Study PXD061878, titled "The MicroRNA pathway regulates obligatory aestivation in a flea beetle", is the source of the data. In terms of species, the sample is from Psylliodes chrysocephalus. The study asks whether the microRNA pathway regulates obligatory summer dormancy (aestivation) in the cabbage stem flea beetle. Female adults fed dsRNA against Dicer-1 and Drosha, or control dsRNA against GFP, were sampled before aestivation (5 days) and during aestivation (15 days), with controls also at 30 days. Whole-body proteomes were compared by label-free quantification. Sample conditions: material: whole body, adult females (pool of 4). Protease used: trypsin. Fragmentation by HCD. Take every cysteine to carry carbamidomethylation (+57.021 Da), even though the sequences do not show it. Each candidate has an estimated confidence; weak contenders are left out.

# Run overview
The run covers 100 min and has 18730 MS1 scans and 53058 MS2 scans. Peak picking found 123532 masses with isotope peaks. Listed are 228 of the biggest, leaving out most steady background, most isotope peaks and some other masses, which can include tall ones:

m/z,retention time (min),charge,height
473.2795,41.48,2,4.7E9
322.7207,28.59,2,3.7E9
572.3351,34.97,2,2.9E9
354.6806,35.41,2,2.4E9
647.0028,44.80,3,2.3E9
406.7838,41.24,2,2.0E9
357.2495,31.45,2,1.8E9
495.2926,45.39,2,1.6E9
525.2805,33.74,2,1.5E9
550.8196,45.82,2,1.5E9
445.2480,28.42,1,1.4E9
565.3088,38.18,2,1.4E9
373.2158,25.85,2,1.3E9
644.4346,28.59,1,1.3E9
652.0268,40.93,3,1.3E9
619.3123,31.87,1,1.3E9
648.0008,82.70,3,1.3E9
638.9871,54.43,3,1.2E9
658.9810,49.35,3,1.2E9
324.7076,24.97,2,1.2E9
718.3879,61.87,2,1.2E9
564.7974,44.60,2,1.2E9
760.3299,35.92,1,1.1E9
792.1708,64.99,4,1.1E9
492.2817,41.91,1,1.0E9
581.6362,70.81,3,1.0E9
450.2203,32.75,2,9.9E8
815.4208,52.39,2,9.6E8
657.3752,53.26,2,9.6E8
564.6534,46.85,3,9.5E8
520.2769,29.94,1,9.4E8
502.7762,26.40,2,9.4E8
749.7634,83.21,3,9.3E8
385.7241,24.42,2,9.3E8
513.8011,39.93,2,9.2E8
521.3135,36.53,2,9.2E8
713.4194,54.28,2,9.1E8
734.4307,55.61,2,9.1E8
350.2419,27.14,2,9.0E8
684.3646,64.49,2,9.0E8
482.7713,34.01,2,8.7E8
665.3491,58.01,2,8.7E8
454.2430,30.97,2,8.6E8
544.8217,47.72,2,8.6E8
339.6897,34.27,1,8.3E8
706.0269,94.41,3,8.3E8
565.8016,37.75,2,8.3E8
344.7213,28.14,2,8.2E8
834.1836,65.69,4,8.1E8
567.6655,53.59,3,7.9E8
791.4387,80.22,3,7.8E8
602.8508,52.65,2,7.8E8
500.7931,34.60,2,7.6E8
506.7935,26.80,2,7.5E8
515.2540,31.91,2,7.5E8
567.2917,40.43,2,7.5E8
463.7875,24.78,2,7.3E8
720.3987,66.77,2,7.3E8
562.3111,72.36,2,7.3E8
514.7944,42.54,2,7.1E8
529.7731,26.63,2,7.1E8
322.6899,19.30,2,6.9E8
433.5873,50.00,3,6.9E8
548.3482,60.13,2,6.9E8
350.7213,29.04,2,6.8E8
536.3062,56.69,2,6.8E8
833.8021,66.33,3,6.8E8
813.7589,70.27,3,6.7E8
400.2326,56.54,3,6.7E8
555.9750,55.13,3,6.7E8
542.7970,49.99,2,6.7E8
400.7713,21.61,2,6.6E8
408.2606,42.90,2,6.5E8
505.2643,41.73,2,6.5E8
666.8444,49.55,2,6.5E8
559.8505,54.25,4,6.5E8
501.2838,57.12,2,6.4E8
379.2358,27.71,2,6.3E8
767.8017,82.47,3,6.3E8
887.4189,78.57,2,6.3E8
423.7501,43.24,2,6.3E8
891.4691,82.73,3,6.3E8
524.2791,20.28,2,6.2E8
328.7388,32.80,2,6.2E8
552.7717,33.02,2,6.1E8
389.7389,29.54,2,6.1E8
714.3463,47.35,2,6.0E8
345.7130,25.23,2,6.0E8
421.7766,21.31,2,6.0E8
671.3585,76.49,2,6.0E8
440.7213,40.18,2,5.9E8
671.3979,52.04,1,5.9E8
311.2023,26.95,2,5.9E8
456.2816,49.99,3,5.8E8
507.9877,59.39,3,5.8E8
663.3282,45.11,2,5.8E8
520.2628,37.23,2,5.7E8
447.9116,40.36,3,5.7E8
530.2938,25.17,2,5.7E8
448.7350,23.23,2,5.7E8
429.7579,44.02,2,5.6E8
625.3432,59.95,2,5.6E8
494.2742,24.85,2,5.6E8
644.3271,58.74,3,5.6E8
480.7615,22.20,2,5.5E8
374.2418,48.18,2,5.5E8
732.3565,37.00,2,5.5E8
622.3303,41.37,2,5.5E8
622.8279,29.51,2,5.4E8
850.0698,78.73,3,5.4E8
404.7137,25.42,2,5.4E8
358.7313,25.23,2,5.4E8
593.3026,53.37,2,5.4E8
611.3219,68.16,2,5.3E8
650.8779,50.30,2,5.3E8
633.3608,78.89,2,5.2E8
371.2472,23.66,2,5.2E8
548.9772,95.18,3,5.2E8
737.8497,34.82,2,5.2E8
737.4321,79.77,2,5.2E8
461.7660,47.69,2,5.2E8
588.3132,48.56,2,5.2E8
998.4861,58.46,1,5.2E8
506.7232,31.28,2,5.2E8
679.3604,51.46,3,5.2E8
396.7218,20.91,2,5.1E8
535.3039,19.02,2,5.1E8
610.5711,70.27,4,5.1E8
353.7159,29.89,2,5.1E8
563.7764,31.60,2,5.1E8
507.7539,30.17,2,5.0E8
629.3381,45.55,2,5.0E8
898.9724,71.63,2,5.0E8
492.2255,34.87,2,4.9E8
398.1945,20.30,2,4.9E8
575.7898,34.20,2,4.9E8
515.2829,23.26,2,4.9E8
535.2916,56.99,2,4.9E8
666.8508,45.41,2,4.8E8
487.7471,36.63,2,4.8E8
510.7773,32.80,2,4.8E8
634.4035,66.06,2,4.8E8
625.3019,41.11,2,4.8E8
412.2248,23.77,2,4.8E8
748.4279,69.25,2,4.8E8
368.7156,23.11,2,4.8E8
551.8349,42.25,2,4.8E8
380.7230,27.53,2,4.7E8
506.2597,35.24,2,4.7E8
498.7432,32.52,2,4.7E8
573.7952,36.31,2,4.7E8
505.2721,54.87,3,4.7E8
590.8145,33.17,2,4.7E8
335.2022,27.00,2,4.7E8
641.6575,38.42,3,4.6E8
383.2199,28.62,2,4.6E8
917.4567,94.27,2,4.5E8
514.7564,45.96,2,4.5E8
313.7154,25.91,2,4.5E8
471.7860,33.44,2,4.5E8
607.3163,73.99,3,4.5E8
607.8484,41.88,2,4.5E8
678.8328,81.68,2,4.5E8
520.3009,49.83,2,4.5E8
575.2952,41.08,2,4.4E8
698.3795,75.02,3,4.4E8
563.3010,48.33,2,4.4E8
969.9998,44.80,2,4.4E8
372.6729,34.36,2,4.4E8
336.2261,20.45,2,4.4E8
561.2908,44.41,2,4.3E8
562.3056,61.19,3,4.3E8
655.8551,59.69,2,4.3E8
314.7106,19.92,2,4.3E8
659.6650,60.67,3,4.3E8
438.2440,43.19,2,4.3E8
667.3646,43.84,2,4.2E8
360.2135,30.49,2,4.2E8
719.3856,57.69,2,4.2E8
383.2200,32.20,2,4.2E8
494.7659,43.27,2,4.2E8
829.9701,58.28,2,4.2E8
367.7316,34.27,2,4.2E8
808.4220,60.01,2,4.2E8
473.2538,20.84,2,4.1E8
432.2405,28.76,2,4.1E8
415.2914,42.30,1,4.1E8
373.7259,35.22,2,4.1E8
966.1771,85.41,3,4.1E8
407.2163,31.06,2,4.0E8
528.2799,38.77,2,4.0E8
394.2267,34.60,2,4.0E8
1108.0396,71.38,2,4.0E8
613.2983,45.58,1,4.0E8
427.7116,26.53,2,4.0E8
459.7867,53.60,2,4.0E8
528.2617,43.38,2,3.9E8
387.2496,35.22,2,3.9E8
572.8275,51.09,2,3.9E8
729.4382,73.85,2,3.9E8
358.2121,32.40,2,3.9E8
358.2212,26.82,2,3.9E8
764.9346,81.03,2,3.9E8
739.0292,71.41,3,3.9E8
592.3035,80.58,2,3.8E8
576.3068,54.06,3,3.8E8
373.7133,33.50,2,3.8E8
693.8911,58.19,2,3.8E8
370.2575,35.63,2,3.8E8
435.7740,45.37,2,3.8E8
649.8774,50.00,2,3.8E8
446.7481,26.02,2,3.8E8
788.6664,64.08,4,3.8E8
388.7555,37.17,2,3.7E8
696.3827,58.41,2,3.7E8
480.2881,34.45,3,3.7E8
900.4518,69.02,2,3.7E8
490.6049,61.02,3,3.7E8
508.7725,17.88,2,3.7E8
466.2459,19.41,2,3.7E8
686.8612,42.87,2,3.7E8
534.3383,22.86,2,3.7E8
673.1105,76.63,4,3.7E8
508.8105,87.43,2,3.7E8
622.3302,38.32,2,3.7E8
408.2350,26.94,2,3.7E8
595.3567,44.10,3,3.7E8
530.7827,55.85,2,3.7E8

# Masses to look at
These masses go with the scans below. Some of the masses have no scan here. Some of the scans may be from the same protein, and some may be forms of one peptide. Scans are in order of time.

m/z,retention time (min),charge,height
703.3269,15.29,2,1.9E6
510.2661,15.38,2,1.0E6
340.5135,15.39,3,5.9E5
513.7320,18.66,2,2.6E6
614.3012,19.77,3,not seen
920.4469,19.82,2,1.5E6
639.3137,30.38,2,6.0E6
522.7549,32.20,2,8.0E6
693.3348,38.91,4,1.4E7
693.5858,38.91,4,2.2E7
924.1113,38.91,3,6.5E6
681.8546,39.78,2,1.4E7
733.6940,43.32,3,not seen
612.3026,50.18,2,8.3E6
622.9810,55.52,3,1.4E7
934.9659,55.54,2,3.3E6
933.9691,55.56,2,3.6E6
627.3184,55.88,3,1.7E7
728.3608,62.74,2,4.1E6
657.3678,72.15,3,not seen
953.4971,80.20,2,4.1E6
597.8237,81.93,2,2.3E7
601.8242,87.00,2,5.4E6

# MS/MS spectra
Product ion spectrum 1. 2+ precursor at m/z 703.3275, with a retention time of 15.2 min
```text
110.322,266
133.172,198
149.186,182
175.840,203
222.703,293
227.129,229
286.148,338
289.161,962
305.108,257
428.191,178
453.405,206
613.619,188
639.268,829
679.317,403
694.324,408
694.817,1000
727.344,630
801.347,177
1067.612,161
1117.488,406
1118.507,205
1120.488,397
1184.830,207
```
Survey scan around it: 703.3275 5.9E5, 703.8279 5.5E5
Marked peaks: {"y2": 289.16, "y5": 679.32, "y10": 1120.49, "b2": 286.15, "b7": 727.34, "b10": 1117.49, "precursor-H2O(2+)": 694.32, "precursor-NH3(2+)": 694.82}
Likeliest peptide: REPATGDNFENR
Assignment confidence: 0.60
Close rivals: nothing close
From: Hyaluronan/mRNA-binding protein domain-containing protein (PSYICH_LOCUS4431, A0A9P0CR68), if the peptide is right

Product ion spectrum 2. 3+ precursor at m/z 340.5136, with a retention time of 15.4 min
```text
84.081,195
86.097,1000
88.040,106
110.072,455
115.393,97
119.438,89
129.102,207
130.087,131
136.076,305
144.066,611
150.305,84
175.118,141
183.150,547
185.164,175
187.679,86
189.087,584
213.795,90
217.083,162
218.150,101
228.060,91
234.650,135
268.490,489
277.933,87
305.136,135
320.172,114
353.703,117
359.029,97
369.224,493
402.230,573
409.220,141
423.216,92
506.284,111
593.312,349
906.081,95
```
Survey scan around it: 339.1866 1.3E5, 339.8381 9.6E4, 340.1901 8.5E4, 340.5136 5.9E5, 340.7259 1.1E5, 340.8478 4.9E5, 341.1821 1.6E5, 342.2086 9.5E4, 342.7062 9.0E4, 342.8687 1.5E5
Marked peaks: {"y1": 175.12, "y3": 369.22, "y4": 506.28, "y5": 593.31, "y6(2+)": 353.70, "y7(2+)": 402.23, "y7(3+)": 268.49, "b2": 217.08, "b8(2+)": 423.22, "a1": 88.04, "a2": 189.09, "immonium L/I": 86.10, "immonium H": 110.07}
Likeliest peptide: DTPISHPPR
Assignment confidence: 0.99
Close rivals: nothing close
From: Galectin domain-containing protein (PSYICH_LOCUS11482, A0A9P0D2P2)

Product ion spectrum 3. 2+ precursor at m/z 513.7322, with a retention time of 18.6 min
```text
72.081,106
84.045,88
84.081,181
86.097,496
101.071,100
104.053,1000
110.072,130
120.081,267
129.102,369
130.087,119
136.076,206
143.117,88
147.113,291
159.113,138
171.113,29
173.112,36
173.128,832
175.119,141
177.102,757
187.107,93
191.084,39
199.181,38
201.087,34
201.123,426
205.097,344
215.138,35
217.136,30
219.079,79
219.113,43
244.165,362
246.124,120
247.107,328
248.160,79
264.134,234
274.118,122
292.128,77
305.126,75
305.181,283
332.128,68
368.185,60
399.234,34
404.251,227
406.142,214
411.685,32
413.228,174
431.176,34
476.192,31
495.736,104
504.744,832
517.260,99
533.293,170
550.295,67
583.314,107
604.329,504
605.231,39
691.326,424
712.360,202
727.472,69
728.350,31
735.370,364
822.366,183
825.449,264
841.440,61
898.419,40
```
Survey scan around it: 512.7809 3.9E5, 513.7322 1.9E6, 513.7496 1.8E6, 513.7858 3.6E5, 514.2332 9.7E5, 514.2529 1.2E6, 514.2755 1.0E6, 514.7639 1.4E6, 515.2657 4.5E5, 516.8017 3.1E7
Marked peaks: {"y1": 147.11, "y2": 244.17, "y5": 517.26, "y7": 691.33, "y8": 822.37, "y8(2+)": 411.69, "b2": 205.10, "y1-H2O": 129.10, "y1-NH3": 130.09, "a2": 177.10, "immonium E-H2O": 84.05, "immonium K-NH3": 84.08, "immonium M": 104.05, "immonium F": 120.08}
Likeliest peptide: GFMSSGSEPK
Assignment confidence: 0.75
Close rivals: nothing close
From: Galectin domain-containing protein (PSYICH_LOCUS11482, A0A9P0D2P2), if the peptide is right
Apparently also in the isolation window: QYMAEVGTK (2+), giving y2 248.16, b2 292.13, y3 305.18, y4 404.25, y5 533.29, y6 604.33, y7 735.37

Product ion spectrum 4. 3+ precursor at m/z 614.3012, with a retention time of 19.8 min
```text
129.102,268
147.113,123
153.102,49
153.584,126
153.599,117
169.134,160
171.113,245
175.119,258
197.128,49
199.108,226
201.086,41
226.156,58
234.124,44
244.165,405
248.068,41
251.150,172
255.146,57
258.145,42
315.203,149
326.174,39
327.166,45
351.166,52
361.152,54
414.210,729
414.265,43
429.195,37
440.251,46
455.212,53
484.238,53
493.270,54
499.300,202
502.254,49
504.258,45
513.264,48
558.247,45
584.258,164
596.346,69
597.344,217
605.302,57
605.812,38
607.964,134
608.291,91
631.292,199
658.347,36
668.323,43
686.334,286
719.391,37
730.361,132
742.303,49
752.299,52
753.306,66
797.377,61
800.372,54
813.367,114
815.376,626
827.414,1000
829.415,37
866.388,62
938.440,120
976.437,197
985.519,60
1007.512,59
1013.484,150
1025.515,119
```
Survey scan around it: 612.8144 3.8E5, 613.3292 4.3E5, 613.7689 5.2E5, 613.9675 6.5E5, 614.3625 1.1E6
Marked peaks: {"y1": 147.11, "y2": 244.17, "y4": 502.25, "y5": 631.29, "y6": 730.36, "y7": 827.41, "y7(2+)": 414.21, "y9": 1025.52, "y9(2+)": 513.26, "b2": 258.15, "b6": 686.33, "b7": 815.38, "b9": 1013.48, "b11(2+)": 605.30, "y1-H2O": 129.10, "y2-H2O": 226.16, "y4-H2O": 484.24, "y9-H2O": 1007.51, "y9-H2O(2+)": 504.26, "b6-H2O": 668.32, "precursor-H2O(3+)": 607.96, "precursor-NH3(3+)": 608.29, "int PV-CO": 169.13, "int PT-CO": 171.11, "int PV": 197.13, "int PT": 199.11, "int EA": 201.09, "int EVEA": 429.20, "int PVEE": 455.21, "int PVEEE": 584.26}
Likeliest peptide: KEEVEAEPTPVEEEPK as its M+1 isotope
Assignment confidence: 0.99
Close rivals: nothing close
From: Hyaluronan/mRNA-binding protein domain-containing protein (PSYICH_LOCUS4431, A0A9P0CR68)

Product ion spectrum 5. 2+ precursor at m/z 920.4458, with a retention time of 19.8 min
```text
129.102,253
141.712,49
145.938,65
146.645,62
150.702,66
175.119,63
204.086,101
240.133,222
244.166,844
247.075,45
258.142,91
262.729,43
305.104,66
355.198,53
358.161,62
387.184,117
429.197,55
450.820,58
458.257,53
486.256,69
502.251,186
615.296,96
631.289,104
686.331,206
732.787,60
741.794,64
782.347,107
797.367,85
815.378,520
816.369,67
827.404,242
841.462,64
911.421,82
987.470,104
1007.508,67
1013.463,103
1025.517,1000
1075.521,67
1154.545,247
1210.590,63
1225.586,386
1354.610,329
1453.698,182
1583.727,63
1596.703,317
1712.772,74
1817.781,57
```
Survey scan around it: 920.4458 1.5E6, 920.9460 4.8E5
Marked peaks: {"y2": 244.17, "y4": 502.25, "y5": 631.29, "y7": 827.40, "y9": 1025.52, "y10": 1154.55, "y11": 1225.59, "y12": 1354.61, "y13": 1453.70, "b2": 258.14, "b3": 387.18, "b4": 486.26, "b5": 615.30, "b6": 686.33, "b7": 815.38, "b9": 1013.46, "b14": 1596.70, "y1-H2O": 129.10, "y3-H2O": 355.20, "y8-NH3": 911.42, "y9-H2O": 1007.51, "b2-H2O": 240.13, "b7-H2O": 797.37, "a4": 458.26, "int EEV": 358.16, "int EVEA": 429.20}
Likeliest peptide: KEEVEAEPTPVEEEPK
Assignment confidence: 0.99
Close rivals: nothing close
From: Hyaluronan/mRNA-binding protein domain-containing protein (PSYICH_LOCUS4431, A0A9P0CR68)

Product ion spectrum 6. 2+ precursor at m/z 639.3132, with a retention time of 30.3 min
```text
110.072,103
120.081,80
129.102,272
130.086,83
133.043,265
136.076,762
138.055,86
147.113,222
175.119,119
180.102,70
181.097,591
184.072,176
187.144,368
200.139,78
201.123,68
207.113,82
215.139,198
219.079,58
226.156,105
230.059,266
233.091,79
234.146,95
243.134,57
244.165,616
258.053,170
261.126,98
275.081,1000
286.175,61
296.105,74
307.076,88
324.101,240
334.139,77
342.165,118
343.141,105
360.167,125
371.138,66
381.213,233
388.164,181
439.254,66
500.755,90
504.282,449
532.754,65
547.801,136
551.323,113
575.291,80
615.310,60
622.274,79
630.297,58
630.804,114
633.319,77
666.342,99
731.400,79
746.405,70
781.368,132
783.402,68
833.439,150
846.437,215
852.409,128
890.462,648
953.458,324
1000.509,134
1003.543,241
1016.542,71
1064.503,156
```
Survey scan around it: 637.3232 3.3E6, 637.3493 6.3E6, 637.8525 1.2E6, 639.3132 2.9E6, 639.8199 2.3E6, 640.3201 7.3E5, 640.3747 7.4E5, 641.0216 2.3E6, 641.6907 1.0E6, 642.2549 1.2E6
Marked peaks: {"y1": 147.11, "y2": 244.17, "y4": 504.28, "y5": 633.32, "y6": 746.41, "y7": 833.44, "y8": 890.46, "y9": 1003.54, "b2": 275.08, "b3": 388.16, "y1-H2O": 129.10, "y1-NH3": 130.09, "y2-H2O": 226.16, "y5-H2O": 615.31, "b2-NH3": 258.05, "b3-NH3": 371.14, "a1": 133.04, "a3": 360.17, "precursor-NH3(2+)": 630.80, "int SI": 201.12, "int IE-CO": 215.14, "int IE": 243.13, "int PY": 261.13, "immonium Y": 136.08}
Likeliest peptide: CNIGSIEPYPK
Assignment confidence: 0.99
Close rivals: nothing close
From: Glucose dehydrogenase (PSYICH_LOCUS8397, A0A9P0CXX8)

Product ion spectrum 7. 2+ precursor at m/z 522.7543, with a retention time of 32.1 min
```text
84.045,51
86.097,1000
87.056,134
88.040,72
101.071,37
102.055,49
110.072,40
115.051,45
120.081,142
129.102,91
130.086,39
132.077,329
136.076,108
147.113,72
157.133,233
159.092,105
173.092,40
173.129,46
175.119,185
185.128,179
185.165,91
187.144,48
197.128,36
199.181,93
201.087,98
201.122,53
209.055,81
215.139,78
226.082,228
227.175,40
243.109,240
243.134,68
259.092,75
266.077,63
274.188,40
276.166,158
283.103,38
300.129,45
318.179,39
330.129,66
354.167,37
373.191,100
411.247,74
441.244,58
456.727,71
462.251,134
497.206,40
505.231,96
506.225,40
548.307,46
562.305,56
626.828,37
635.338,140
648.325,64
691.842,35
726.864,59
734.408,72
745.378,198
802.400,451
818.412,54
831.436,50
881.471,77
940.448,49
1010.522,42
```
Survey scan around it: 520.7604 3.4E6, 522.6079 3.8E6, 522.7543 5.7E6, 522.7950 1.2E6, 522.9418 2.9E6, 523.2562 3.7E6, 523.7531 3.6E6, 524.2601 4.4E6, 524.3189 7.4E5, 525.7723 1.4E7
Marked peaks: {"y1": 175.12, "y2": 276.17, "y3": 462.25, "y4": 648.33, "y5": 745.38, "y5(2+)": 373.19, "y6": 802.40, "b2": 243.11, "b3": 300.13, "y7-H2O(2+)": 456.73, "b2-NH3": 226.08, "b3-NH3": 283.10, "a1": 87.06, "immonium Q-NH3": 84.05, "immonium Q": 101.07, "immonium W": 159.09}
Likeliest peptide: NQGPWWTR
Assignment confidence: 0.99
Close rivals: nothing close
From: Lipase maturation factor (PSYICH_LOCUS7248, A0A9P0GDQ7)

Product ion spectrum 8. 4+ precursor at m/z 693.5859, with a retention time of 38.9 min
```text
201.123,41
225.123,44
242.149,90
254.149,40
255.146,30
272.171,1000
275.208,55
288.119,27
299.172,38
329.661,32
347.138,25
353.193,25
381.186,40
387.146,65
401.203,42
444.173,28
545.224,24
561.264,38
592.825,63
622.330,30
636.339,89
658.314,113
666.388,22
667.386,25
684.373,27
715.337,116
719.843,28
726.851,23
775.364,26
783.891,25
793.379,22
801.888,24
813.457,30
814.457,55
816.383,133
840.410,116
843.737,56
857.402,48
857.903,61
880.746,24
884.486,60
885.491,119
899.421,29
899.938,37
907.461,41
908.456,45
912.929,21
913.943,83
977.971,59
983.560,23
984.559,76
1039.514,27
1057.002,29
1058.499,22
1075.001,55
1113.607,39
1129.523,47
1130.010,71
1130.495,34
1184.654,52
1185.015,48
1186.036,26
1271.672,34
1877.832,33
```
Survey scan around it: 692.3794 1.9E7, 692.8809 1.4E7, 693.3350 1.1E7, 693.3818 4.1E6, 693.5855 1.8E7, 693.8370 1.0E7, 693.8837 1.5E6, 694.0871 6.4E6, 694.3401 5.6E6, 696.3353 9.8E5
Marked peaks: {"y2": 272.17, "y5": 561.26, "y6": 658.31, "y6(2+)": 329.66, "y7": 715.34, "y8": 816.38, "y19(2+)": 1075.00, "y23(3+)": 843.74, "b2": 242.15, "b3": 299.17, "b6": 622.33, "b13(2+)": 726.85, "b15(2+)": 840.41, "b16(2+)": 913.94, "b17(2+)": 977.97, "b19(2+)": 1057.00, "y2-NH3": 255.15, "b2-NH3": 225.12, "int GVSH": 381.19}
Likeliest peptide: IQGVSHPEADRFDINFQTGPSSDPR as its M+1 isotope
Assignment confidence: 0.90
Close rivals: nothing close
From: Galectin domain-containing protein (PSYICH_LOCUS11482, A0A9P0D2P2)

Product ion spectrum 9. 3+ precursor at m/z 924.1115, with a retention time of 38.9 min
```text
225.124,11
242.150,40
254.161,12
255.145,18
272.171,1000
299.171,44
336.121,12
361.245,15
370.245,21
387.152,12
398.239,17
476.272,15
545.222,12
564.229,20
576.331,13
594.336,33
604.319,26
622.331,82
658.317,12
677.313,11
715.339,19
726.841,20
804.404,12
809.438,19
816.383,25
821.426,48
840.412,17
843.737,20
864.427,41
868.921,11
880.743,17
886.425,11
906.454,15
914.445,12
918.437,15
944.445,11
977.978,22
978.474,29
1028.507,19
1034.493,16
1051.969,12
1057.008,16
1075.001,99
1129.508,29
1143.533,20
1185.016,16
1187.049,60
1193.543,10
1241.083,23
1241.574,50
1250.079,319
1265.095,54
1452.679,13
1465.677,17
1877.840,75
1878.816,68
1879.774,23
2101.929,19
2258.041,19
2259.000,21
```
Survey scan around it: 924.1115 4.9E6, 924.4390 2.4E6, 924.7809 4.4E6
Marked peaks: {"y2": 272.17, "y6": 658.32, "y7": 715.34, "y8": 816.38, "y9": 944.45, "y15(2+)": 868.92, "y19(2+)": 1075.00, "y20(2+)": 1143.53, "y21(2+)": 1187.05, "y23(2+)": 1265.10, "b2": 242.15, "b3": 299.17, "b4": 398.24, "b6": 622.33, "b10": 1034.49, "b13": 1452.68, "b13(2+)": 726.84, "b15(2+)": 840.41, "b17(2+)": 977.98, "b18(2+)": 1028.51, "b19(2+)": 1057.01, "b23(2+)": 1250.08, "y2-H2O": 254.16, "y2-NH3": 255.15, "b2-NH3": 225.12, "b6-H2O": 604.32, "b23-H2O(2+)": 1241.08, "b23-NH3(2+)": 1241.57, "a4": 370.25, "a6": 594.34, "precursor-NH3(3+)": 918.44, "int PSSD": 387.15, "b17(2+) iso1": 978.47}
Likeliest peptide: IQGVSHPEADRFDINFQTGPSSDPR
Assignment confidence: 0.99
Close rivals: nothing close
From: Galectin domain-containing protein (PSYICH_LOCUS11482, A0A9P0D2P2)

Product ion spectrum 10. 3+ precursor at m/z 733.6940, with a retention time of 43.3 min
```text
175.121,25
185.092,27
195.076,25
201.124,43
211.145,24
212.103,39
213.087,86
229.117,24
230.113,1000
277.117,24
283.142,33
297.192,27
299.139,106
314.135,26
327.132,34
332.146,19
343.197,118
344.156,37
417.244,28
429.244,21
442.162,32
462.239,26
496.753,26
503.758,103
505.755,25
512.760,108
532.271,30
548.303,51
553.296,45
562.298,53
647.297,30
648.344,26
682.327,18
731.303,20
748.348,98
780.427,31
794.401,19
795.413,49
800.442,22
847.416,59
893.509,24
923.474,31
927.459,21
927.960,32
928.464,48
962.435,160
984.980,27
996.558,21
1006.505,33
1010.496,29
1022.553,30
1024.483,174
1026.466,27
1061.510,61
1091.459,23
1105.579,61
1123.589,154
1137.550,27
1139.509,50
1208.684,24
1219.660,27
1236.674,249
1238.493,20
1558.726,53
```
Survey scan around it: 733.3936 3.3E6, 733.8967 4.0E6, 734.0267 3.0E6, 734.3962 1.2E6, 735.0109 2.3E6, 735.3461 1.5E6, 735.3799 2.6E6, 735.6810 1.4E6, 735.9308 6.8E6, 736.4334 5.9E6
Marked peaks: {"y1": 175.12, "y3": 417.24, "y4": 532.27, "y5": 647.30, "y6": 748.35, "y7": 847.42, "y8": 962.44, "y9": 1061.51, "y14": 1558.73, "y17(2+)": 927.96, "y18(2+)": 984.98, "b2": 230.11, "b3": 344.16, "b10": 1024.48, "b11": 1137.55, "b2-H2O": 212.10, "b2-NH3": 213.09, "b3-NH3": 327.13, "int VT": 201.12, "int DI": 229.12, "int NPA": 283.14, "int PAK": 297.19, "y17(2+) iso1": 928.46}
Likeliest peptide: TQNPAKPGDDIVDVTDDLER as its M+1 isotope
Assignment confidence: 0.99
Close rivals: nothing close
From: Galectin domain-containing protein (PSYICH_LOCUS11482, A0A9P0D2P2)

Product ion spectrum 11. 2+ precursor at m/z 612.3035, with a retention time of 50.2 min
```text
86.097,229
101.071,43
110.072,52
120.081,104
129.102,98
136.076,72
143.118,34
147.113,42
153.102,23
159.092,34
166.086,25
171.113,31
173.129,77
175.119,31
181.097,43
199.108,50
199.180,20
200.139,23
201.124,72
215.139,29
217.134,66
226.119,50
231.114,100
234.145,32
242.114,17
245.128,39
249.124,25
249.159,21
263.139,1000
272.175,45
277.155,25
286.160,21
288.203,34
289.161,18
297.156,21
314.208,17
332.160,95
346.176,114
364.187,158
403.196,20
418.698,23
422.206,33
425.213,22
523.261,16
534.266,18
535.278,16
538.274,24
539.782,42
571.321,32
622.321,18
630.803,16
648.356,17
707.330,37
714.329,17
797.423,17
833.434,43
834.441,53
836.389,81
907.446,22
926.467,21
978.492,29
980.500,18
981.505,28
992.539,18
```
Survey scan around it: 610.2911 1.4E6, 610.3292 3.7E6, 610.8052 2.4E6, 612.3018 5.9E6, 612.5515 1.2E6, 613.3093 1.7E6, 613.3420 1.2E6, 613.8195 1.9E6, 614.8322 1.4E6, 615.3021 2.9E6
Marked peaks: {"y1": 175.12, "y3": 289.16, "y7": 707.33, "y9": 907.45, "y10": 978.49, "y11(2+)": 538.27, "b2": 245.13, "b4": 403.20, "a2": 217.13, "immonium L/I": 86.10, "immonium F": 120.08}
Likeliest peptide: FPASIGMMVGGR as its M+1 isotope
Assignment confidence: 0.65
Close rivals: nothing close
From: SRCR domain-containing protein (PSYICH_LOCUS14755, A0A9P0GFS1), if the peptide is right

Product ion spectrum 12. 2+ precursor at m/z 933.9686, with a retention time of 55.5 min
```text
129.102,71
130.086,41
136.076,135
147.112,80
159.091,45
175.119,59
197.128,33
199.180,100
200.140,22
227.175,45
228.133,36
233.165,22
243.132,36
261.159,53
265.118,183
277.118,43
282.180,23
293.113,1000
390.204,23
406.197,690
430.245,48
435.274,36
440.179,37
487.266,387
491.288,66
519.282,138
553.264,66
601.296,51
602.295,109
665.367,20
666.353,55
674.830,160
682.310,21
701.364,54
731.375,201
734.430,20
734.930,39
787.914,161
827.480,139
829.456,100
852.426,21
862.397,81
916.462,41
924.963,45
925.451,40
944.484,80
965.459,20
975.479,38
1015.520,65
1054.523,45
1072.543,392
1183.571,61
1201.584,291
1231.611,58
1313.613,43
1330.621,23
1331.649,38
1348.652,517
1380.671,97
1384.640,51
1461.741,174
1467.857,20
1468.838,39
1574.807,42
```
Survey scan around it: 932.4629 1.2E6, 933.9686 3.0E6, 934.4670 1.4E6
Marked peaks: {"y1": 147.11, "y3": 430.25, "y4": 487.27, "y5": 602.30, "y6": 701.36, "y7": 829.46, "y8": 944.48, "y9": 1015.52, "y10": 1072.54, "y11": 1201.58, "y11(2+)": 601.30, "y12": 1348.65, "y12(2+)": 674.83, "y13": 1461.74, "y13(2+)": 731.38, "y14(2+)": 787.91, "b2": 293.11, "b3": 406.20, "b4": 519.28, "b5": 666.35, "b12": 1380.67, "y1-H2O": 129.10, "y1-NH3": 130.09, "y10-H2O": 1054.52, "y11-H2O": 1183.57, "a2": 265.12, "a4": 491.29, "precursor-H2O(2+)": 924.96, "precursor-NH3(2+)": 925.45, "int II-CO": 199.18, "int II": 227.18, "int IF-CO": 233.17, "int EI": 243.13, "int IF": 261.16, "int FE": 277.12, "int IFE": 390.20, "immonium Y": 136.08, "immonium W": 159.09}
Likeliest peptide: YEIIFEGADKVDGPWK
Assignment confidence: 0.99
Close rivals: nothing close
From: Lipase maturation factor (PSYICH_LOCUS7248, A0A9P0GDQ7)

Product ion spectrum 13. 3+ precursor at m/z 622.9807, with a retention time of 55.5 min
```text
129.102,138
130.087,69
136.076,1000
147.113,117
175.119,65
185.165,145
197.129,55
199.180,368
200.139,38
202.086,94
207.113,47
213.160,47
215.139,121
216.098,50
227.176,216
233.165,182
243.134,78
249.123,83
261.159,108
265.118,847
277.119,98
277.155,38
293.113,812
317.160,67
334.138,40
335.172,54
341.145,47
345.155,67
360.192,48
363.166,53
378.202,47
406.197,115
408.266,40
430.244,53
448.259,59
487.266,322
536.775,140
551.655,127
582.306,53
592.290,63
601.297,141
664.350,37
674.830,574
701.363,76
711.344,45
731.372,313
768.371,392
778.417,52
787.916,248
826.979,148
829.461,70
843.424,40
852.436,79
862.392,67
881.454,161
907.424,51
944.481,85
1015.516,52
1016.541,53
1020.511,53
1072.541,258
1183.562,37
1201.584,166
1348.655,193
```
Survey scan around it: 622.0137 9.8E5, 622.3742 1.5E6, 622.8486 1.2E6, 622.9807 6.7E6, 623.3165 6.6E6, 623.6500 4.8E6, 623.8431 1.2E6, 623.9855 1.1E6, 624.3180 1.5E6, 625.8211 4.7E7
The same neutral mass as scan 12, at another charge and at about the same time. The peaks in common include scan 12's y9, y10, y11, y11(2+), y12, y12(2+), y13(2+) and y14(2+).
Marked peaks: {"y1": 147.11, "y3": 430.24, "y4": 487.27, "y6": 701.36, "y7": 829.46, "y8": 944.48, "y9": 1015.52, "y10": 1072.54, "y10(2+)": 536.78, "y11": 1201.58, "y11(2+)": 601.30, "y12": 1348.66, "y12(2+)": 674.83, "y13(2+)": 731.37, "y14(2+)": 787.92, "y15(2+)": 852.44, "b2": 293.11, "b3": 406.20, "y1-H2O": 129.10, "y1-NH3": 130.09, "y3-NH3(2+)": 207.11, "y11-H2O(2+)": 592.29, "y15-H2O(2+)": 843.42, "a2": 265.12, "a3": 378.20, "int II-CO": 199.18, "int EI-CO": 215.14, "int II": 227.18, "int IF-CO": 233.17, "int EI": 243.13, "int FE-CO": 249.12, "int IF": 261.16, "int FE": 277.12, "int FEG": 334.14, "immonium Y": 136.08}
Likeliest peptide: YEIIFEGADKVDGPWK
Assignment confidence: 0.99
Close rivals: nothing close
From: Lipase maturation factor (PSYICH_LOCUS7248, A0A9P0GDQ7)
Apparently also in the isolation window: AGSFIGELMYR (2+), giving y1 175.12, b3 216.10, b4 363.17, y4 582.31, y5 711.34, y6 768.37, y7 881.45

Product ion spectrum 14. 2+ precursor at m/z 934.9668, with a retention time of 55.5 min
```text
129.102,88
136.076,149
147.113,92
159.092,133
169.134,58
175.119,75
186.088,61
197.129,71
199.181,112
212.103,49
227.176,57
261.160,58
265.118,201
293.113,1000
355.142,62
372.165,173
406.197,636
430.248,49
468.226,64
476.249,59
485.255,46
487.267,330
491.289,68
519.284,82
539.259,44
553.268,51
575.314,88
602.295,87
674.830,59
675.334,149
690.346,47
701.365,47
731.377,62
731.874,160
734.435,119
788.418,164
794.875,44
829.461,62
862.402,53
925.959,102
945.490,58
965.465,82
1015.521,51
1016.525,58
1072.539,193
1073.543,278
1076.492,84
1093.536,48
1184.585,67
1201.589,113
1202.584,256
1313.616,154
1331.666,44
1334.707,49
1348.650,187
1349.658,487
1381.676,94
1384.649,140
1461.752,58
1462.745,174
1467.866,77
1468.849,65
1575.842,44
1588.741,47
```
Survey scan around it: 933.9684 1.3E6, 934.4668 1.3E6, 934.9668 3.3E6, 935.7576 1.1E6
Marked peaks: {"y1": 147.11, "y3": 430.25, "y4": 487.27, "y5": 602.30, "y6": 701.37, "y7": 829.46, "y9": 1015.52, "y10": 1072.54, "y11": 1201.59, "y12": 1348.65, "y12(2+)": 674.83, "y13": 1461.75, "y13(2+)": 731.38, "b2": 293.11, "b3": 406.20, "b4": 519.28, "y1-H2O": 129.10, "a2": 265.12, "a4": 491.29, "int II-CO": 199.18, "int II": 227.18, "int IF": 261.16, "immonium Y": 136.08, "immonium W": 159.09, "y12(2+) iso1": 675.33, "y13(2+) iso1": 731.87, "y9 iso1": 1016.53, "y10 iso1": 1073.54, "y11 iso1": 1202.58, "y12 iso1": 1349.66, "y13 iso1": 1462.75}
Likeliest peptide: YEIIFEGADKVDGPWK as its M+2 isotope
Assignment confidence: 0.99
Close rivals: nothing close
From: Lipase maturation factor (PSYICH_LOCUS7248, A0A9P0GDQ7)

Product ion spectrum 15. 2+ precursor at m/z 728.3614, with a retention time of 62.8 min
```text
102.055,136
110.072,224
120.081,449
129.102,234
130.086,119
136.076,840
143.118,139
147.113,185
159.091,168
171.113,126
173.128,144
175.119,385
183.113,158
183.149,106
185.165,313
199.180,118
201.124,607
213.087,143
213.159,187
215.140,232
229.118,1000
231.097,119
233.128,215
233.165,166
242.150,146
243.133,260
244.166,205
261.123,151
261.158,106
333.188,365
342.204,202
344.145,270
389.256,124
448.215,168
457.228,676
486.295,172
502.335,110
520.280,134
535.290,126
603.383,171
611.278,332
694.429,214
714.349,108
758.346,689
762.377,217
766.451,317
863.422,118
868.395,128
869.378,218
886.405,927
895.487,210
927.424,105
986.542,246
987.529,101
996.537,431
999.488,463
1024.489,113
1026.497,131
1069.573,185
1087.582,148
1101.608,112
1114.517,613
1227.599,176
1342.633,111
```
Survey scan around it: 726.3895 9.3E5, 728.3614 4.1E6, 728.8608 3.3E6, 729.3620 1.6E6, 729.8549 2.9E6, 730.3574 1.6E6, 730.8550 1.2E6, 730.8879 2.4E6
Marked peaks: {"y1": 175.12, "y3": 333.19, "y4": 448.22, "y5": 611.28, "y6": 758.35, "y7": 886.41, "y8": 999.49, "y9": 1114.52, "y10": 1227.60, "y11": 1342.63, "b2": 229.12, "b3": 342.20, "b4": 457.23, "y7-H2O": 868.40, "y7-NH3": 869.38, "a2": 201.12, "int IQ": 242.15, "int DID": 344.15, "immonium F": 120.08, "immonium Y": 136.08}
Likeliest peptide: LDIDIQFYDSAR
Assignment confidence: 0.99
Close rivals: nothing close
From: Hyaluronan/mRNA-binding protein domain-containing protein (PSYICH_LOCUS4431, A0A9P0CR68)

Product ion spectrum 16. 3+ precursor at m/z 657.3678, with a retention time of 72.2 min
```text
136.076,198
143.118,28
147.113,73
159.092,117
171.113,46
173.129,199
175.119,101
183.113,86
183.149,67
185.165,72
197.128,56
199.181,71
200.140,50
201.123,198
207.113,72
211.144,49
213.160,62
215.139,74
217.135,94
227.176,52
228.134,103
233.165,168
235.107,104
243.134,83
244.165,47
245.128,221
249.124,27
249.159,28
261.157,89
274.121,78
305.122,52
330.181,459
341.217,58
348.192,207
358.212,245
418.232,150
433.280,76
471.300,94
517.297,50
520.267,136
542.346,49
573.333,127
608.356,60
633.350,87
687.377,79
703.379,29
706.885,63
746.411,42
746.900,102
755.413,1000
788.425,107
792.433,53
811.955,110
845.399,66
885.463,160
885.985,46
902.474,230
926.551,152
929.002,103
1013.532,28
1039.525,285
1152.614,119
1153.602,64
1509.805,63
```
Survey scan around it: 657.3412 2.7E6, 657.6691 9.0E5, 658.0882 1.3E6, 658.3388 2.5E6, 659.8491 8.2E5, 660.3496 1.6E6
Marked peaks: {"y1": 175.12, "y5": 573.33, "y6": 687.38, "y7": 788.43, "y8": 902.47, "y9": 1039.53, "y9(2+)": 520.27, "y10": 1152.61, "y11(2+)": 633.35, "y12(2+)": 706.89, "y13": 1509.81, "y13(2+)": 755.41, "y14(2+)": 811.96, "y16(2+)": 929.00, "b2": 201.12, "b3": 348.19, "y2-NH3": 245.13, "y13-H2O(2+)": 746.41, "y13-NH3(2+)": 746.90, "b2-H2O": 183.11, "b3-H2O": 330.18, "a2": 173.13, "int IP-CO": 183.15, "int LT-H2O": 197.13, "int LL-CO": 199.18, "int SF-CO": 207.11, "int IP": 211.14, "int LT": 215.14, "int LL": 227.18, "int FI-CO": 233.17, "int SF": 235.11, "int FI": 261.16, "int FIP": 358.21, "int IPFL": 471.30, "int PFLLH": 608.36}
Likeliest peptide: ISFIPFLLHNTNPLTSR
Assignment confidence: 0.99
Close rivals: nothing close
From: SRCR domain-containing protein (PSYICH_LOCUS14755, A0A9P0GFS1)

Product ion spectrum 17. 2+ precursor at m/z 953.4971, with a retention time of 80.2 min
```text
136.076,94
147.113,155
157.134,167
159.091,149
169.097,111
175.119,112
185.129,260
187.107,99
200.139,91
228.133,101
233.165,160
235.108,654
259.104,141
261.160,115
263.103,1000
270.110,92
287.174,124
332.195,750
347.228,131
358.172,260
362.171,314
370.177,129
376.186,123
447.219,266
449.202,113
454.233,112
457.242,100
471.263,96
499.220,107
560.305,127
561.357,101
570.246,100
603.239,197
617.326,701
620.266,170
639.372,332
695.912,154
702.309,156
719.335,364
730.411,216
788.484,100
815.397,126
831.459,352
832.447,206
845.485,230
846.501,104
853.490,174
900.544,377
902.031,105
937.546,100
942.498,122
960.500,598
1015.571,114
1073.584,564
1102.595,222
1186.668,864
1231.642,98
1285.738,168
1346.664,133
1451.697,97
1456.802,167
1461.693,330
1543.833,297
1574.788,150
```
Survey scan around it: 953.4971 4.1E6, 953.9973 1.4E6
Marked peaks: {"y1": 147.11, "y3": 347.23, "y5": 561.36, "y8": 900.54, "y9": 1015.57, "y10": 1102.60, "y11": 1231.64, "y12": 1346.66, "y13": 1461.69, "y14": 1574.79, "b2": 185.13, "b3": 332.20, "b5": 560.31, "a2": 157.13, "int FLD": 376.19}
Likeliest peptide: ALFLDDESDPLETLSLK
Assignment confidence: 0.90
Close rivals: nothing close
From: Hyaluronan/mRNA-binding protein domain-containing protein (PSYICH_LOCUS4431, A0A9P0CR68)

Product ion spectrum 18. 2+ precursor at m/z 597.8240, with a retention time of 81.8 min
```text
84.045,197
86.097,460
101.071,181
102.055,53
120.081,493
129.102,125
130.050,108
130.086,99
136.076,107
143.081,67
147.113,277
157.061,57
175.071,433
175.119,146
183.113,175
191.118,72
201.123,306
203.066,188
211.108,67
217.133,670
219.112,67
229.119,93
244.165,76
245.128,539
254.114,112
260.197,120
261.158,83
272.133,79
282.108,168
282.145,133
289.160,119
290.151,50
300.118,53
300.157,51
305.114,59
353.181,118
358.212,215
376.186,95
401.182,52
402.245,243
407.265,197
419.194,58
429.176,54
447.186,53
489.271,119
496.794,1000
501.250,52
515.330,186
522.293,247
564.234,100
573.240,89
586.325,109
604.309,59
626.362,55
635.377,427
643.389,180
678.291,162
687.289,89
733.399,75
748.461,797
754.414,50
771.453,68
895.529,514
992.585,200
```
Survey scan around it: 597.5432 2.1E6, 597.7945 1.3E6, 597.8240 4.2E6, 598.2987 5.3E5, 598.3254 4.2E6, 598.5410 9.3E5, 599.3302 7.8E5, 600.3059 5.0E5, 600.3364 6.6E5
Marked peaks: {"y1": 147.11, "y2": 260.20, "y3": 407.27, "y4": 522.29, "y5": 635.38, "y6": 748.46, "y7": 895.53, "y8": 992.59, "y8(2+)": 496.79, "b2": 203.07, "b3": 300.12, "b4": 447.19, "y1-H2O": 129.10, "y1-NH3": 130.09, "b3-H2O": 282.11, "b4-H2O": 429.18, "a2": 175.07, "a4": 419.19, "int ID-CO": 201.12, "int PF-CO": 217.13, "int ID": 229.12, "int PF": 245.13, "int FL": 261.16, "int PFL": 358.21, "int IDF": 376.19, "int FLID": 489.27, "int PFLID": 586.33, "immonium L/I": 86.10, "immonium F": 120.08}
Likeliest peptide: DSPFLIDFLK
Assignment confidence: 0.99
Close rivals: nothing close
From: Lipase maturation factor (PSYICH_LOCUS7248, A0A9P0GDQ7)

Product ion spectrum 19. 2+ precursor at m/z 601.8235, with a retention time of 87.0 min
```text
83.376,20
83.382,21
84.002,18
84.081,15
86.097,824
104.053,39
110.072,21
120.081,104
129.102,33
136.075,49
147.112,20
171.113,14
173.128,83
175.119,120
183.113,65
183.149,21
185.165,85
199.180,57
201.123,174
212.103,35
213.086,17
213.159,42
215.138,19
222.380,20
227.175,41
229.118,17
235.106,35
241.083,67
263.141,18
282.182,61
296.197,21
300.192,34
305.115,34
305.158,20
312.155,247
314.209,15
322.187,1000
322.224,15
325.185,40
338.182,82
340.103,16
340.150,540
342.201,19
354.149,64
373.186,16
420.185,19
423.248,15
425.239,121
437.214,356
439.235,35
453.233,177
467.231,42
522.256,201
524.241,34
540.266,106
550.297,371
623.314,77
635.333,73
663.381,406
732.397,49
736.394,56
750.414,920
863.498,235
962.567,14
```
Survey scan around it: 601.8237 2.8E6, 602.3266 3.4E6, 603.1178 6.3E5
Marked peaks: {"y1": 175.12, "y2": 322.19, "y3": 437.21, "y4": 550.30, "y5": 663.38, "y6": 750.41, "y7": 863.50, "y8": 962.57, "b2": 241.08, "b3": 340.15, "b4": 453.23, "b5": 540.27, "y2-NH3": 305.16, "y3-NH3": 420.19, "y6-H2O": 732.40, "y7-H2O(2+)": 423.25, "b5-H2O": 522.26, "b6-H2O": 635.33, "a2": 213.09, "a3": 312.16, "a4": 425.24, "int LS-CO": 173.13, "int LS-H2O": 183.11, "int VL-CO": 185.17, "int LI-CO": 199.18, "int LS": 201.12, "int VL": 213.16, "int LI": 227.18, "int EV": 229.12, "int VLS-H2O": 282.18, "int LSL-H2O": 296.20, "int VLS": 300.19, "int LSL": 314.21, "int EVL": 342.20, "immonium L/I": 86.10, "immonium F": 120.08}
Likeliest peptide: (pyro)-QEVLSLIDFR
Assignment confidence: 0.99
Close rivals: nothing close
From: Lipase maturation factor (PSYICH_LOCUS7248, A0A9P0GDQ7)

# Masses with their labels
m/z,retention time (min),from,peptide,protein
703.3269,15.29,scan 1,REPATGDNFENR (uncertain),"Hyaluronan/mRNA-binding protein domain-containing protein (A0A9P0CR68), if the peptide is right"
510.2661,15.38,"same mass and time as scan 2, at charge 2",DTPISHPPR,Galectin domain-containing protein (A0A9P0D2P2)
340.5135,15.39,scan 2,DTPISHPPR,Galectin domain-containing protein (A0A9P0D2P2)
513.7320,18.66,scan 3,GFMSSGSEPK (uncertain),"Galectin domain-containing protein (A0A9P0D2P2), if the peptide is right"
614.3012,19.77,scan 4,KEEVEAEPTPVEEEPK as its M+1 isotope,Hyaluronan/mRNA-binding protein domain-containing protein (A0A9P0CR68)
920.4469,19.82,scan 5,KEEVEAEPTPVEEEPK,Hyaluronan/mRNA-binding protein domain-containing protein (A0A9P0CR68)
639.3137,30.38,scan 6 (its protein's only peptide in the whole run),CNIGSIEPYPK,Glucose dehydrogenase (A0A9P0CXX8) (rests on one peptide)
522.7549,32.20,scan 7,NQGPWWTR,Lipase maturation factor (A0A9P0GDQ7)
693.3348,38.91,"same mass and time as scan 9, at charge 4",IQGVSHPEADRFDINFQTGPSSDPR,Galectin domain-containing protein (A0A9P0D2P2)
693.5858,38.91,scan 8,IQGVSHPEADRFDINFQTGPSSDPR as its M+1 isotope,Galectin domain-containing protein (A0A9P0D2P2)
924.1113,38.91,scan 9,IQGVSHPEADRFDINFQTGPSSDPR,Galectin domain-containing protein (A0A9P0D2P2)
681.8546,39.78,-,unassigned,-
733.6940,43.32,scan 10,TQNPAKPGDDIVDVTDDLER as its M+1 isotope,Galectin domain-containing protein (A0A9P0D2P2)
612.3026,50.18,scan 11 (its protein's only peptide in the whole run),FPASIGMMVGGR as its M+1 isotope (uncertain),"SRCR domain-containing protein (A0A9P0GFS1), if the peptide is right (rests on one peptide)"
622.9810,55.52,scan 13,YEIIFEGADKVDGPWK,Lipase maturation factor (A0A9P0GDQ7)
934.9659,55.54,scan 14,YEIIFEGADKVDGPWK as its M+2 isotope,Lipase maturation factor (A0A9P0GDQ7)
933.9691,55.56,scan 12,YEIIFEGADKVDGPWK,Lipase maturation factor (A0A9P0GDQ7)
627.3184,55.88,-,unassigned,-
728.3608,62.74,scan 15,LDIDIQFYDSAR,Hyaluronan/mRNA-binding protein domain-containing protein (A0A9P0CR68)
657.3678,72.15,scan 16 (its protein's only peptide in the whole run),ISFIPFLLHNTNPLTSR,SRCR domain-containing protein (A0A9P0GFS1) (rests on one peptide)
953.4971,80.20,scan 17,ALFLDDESDPLETLSLK,Hyaluronan/mRNA-binding protein domain-containing protein (A0A9P0CR68)
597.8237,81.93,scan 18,DSPFLIDFLK,Lipase maturation factor (A0A9P0GDQ7)
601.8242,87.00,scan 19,(pyro)-QEVLSLIDFR,Lipase maturation factor (A0A9P0GDQ7)

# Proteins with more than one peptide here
- Scans 2, 8, 9 and 10: 3 peptides of Galectin domain-containing protein (PSYICH_LOCUS11482, A0A9P0D2P2). These scans cover residues 28-52, 546-554 and 560-579 of its 673 residues. Scan 3 may belong here too.
- Scans 4, 5, 15 and 17: 3 peptides of Hyaluronan/mRNA-binding protein domain-containing protein (PSYICH_LOCUS4431, A0A9P0CR68). These scans cover residues 14-30, 271-286 and 355-366 of its 463 residues. Scan 1 may belong here too.
- Scans 7, 12, 13, 14, 18 and 19: 4 peptides of Lipase maturation factor (PSYICH_LOCUS7248, A0A9P0GDQ7). These scans cover residues 444-459, 514-523, 551-558 and 571-580 of its 636 residues.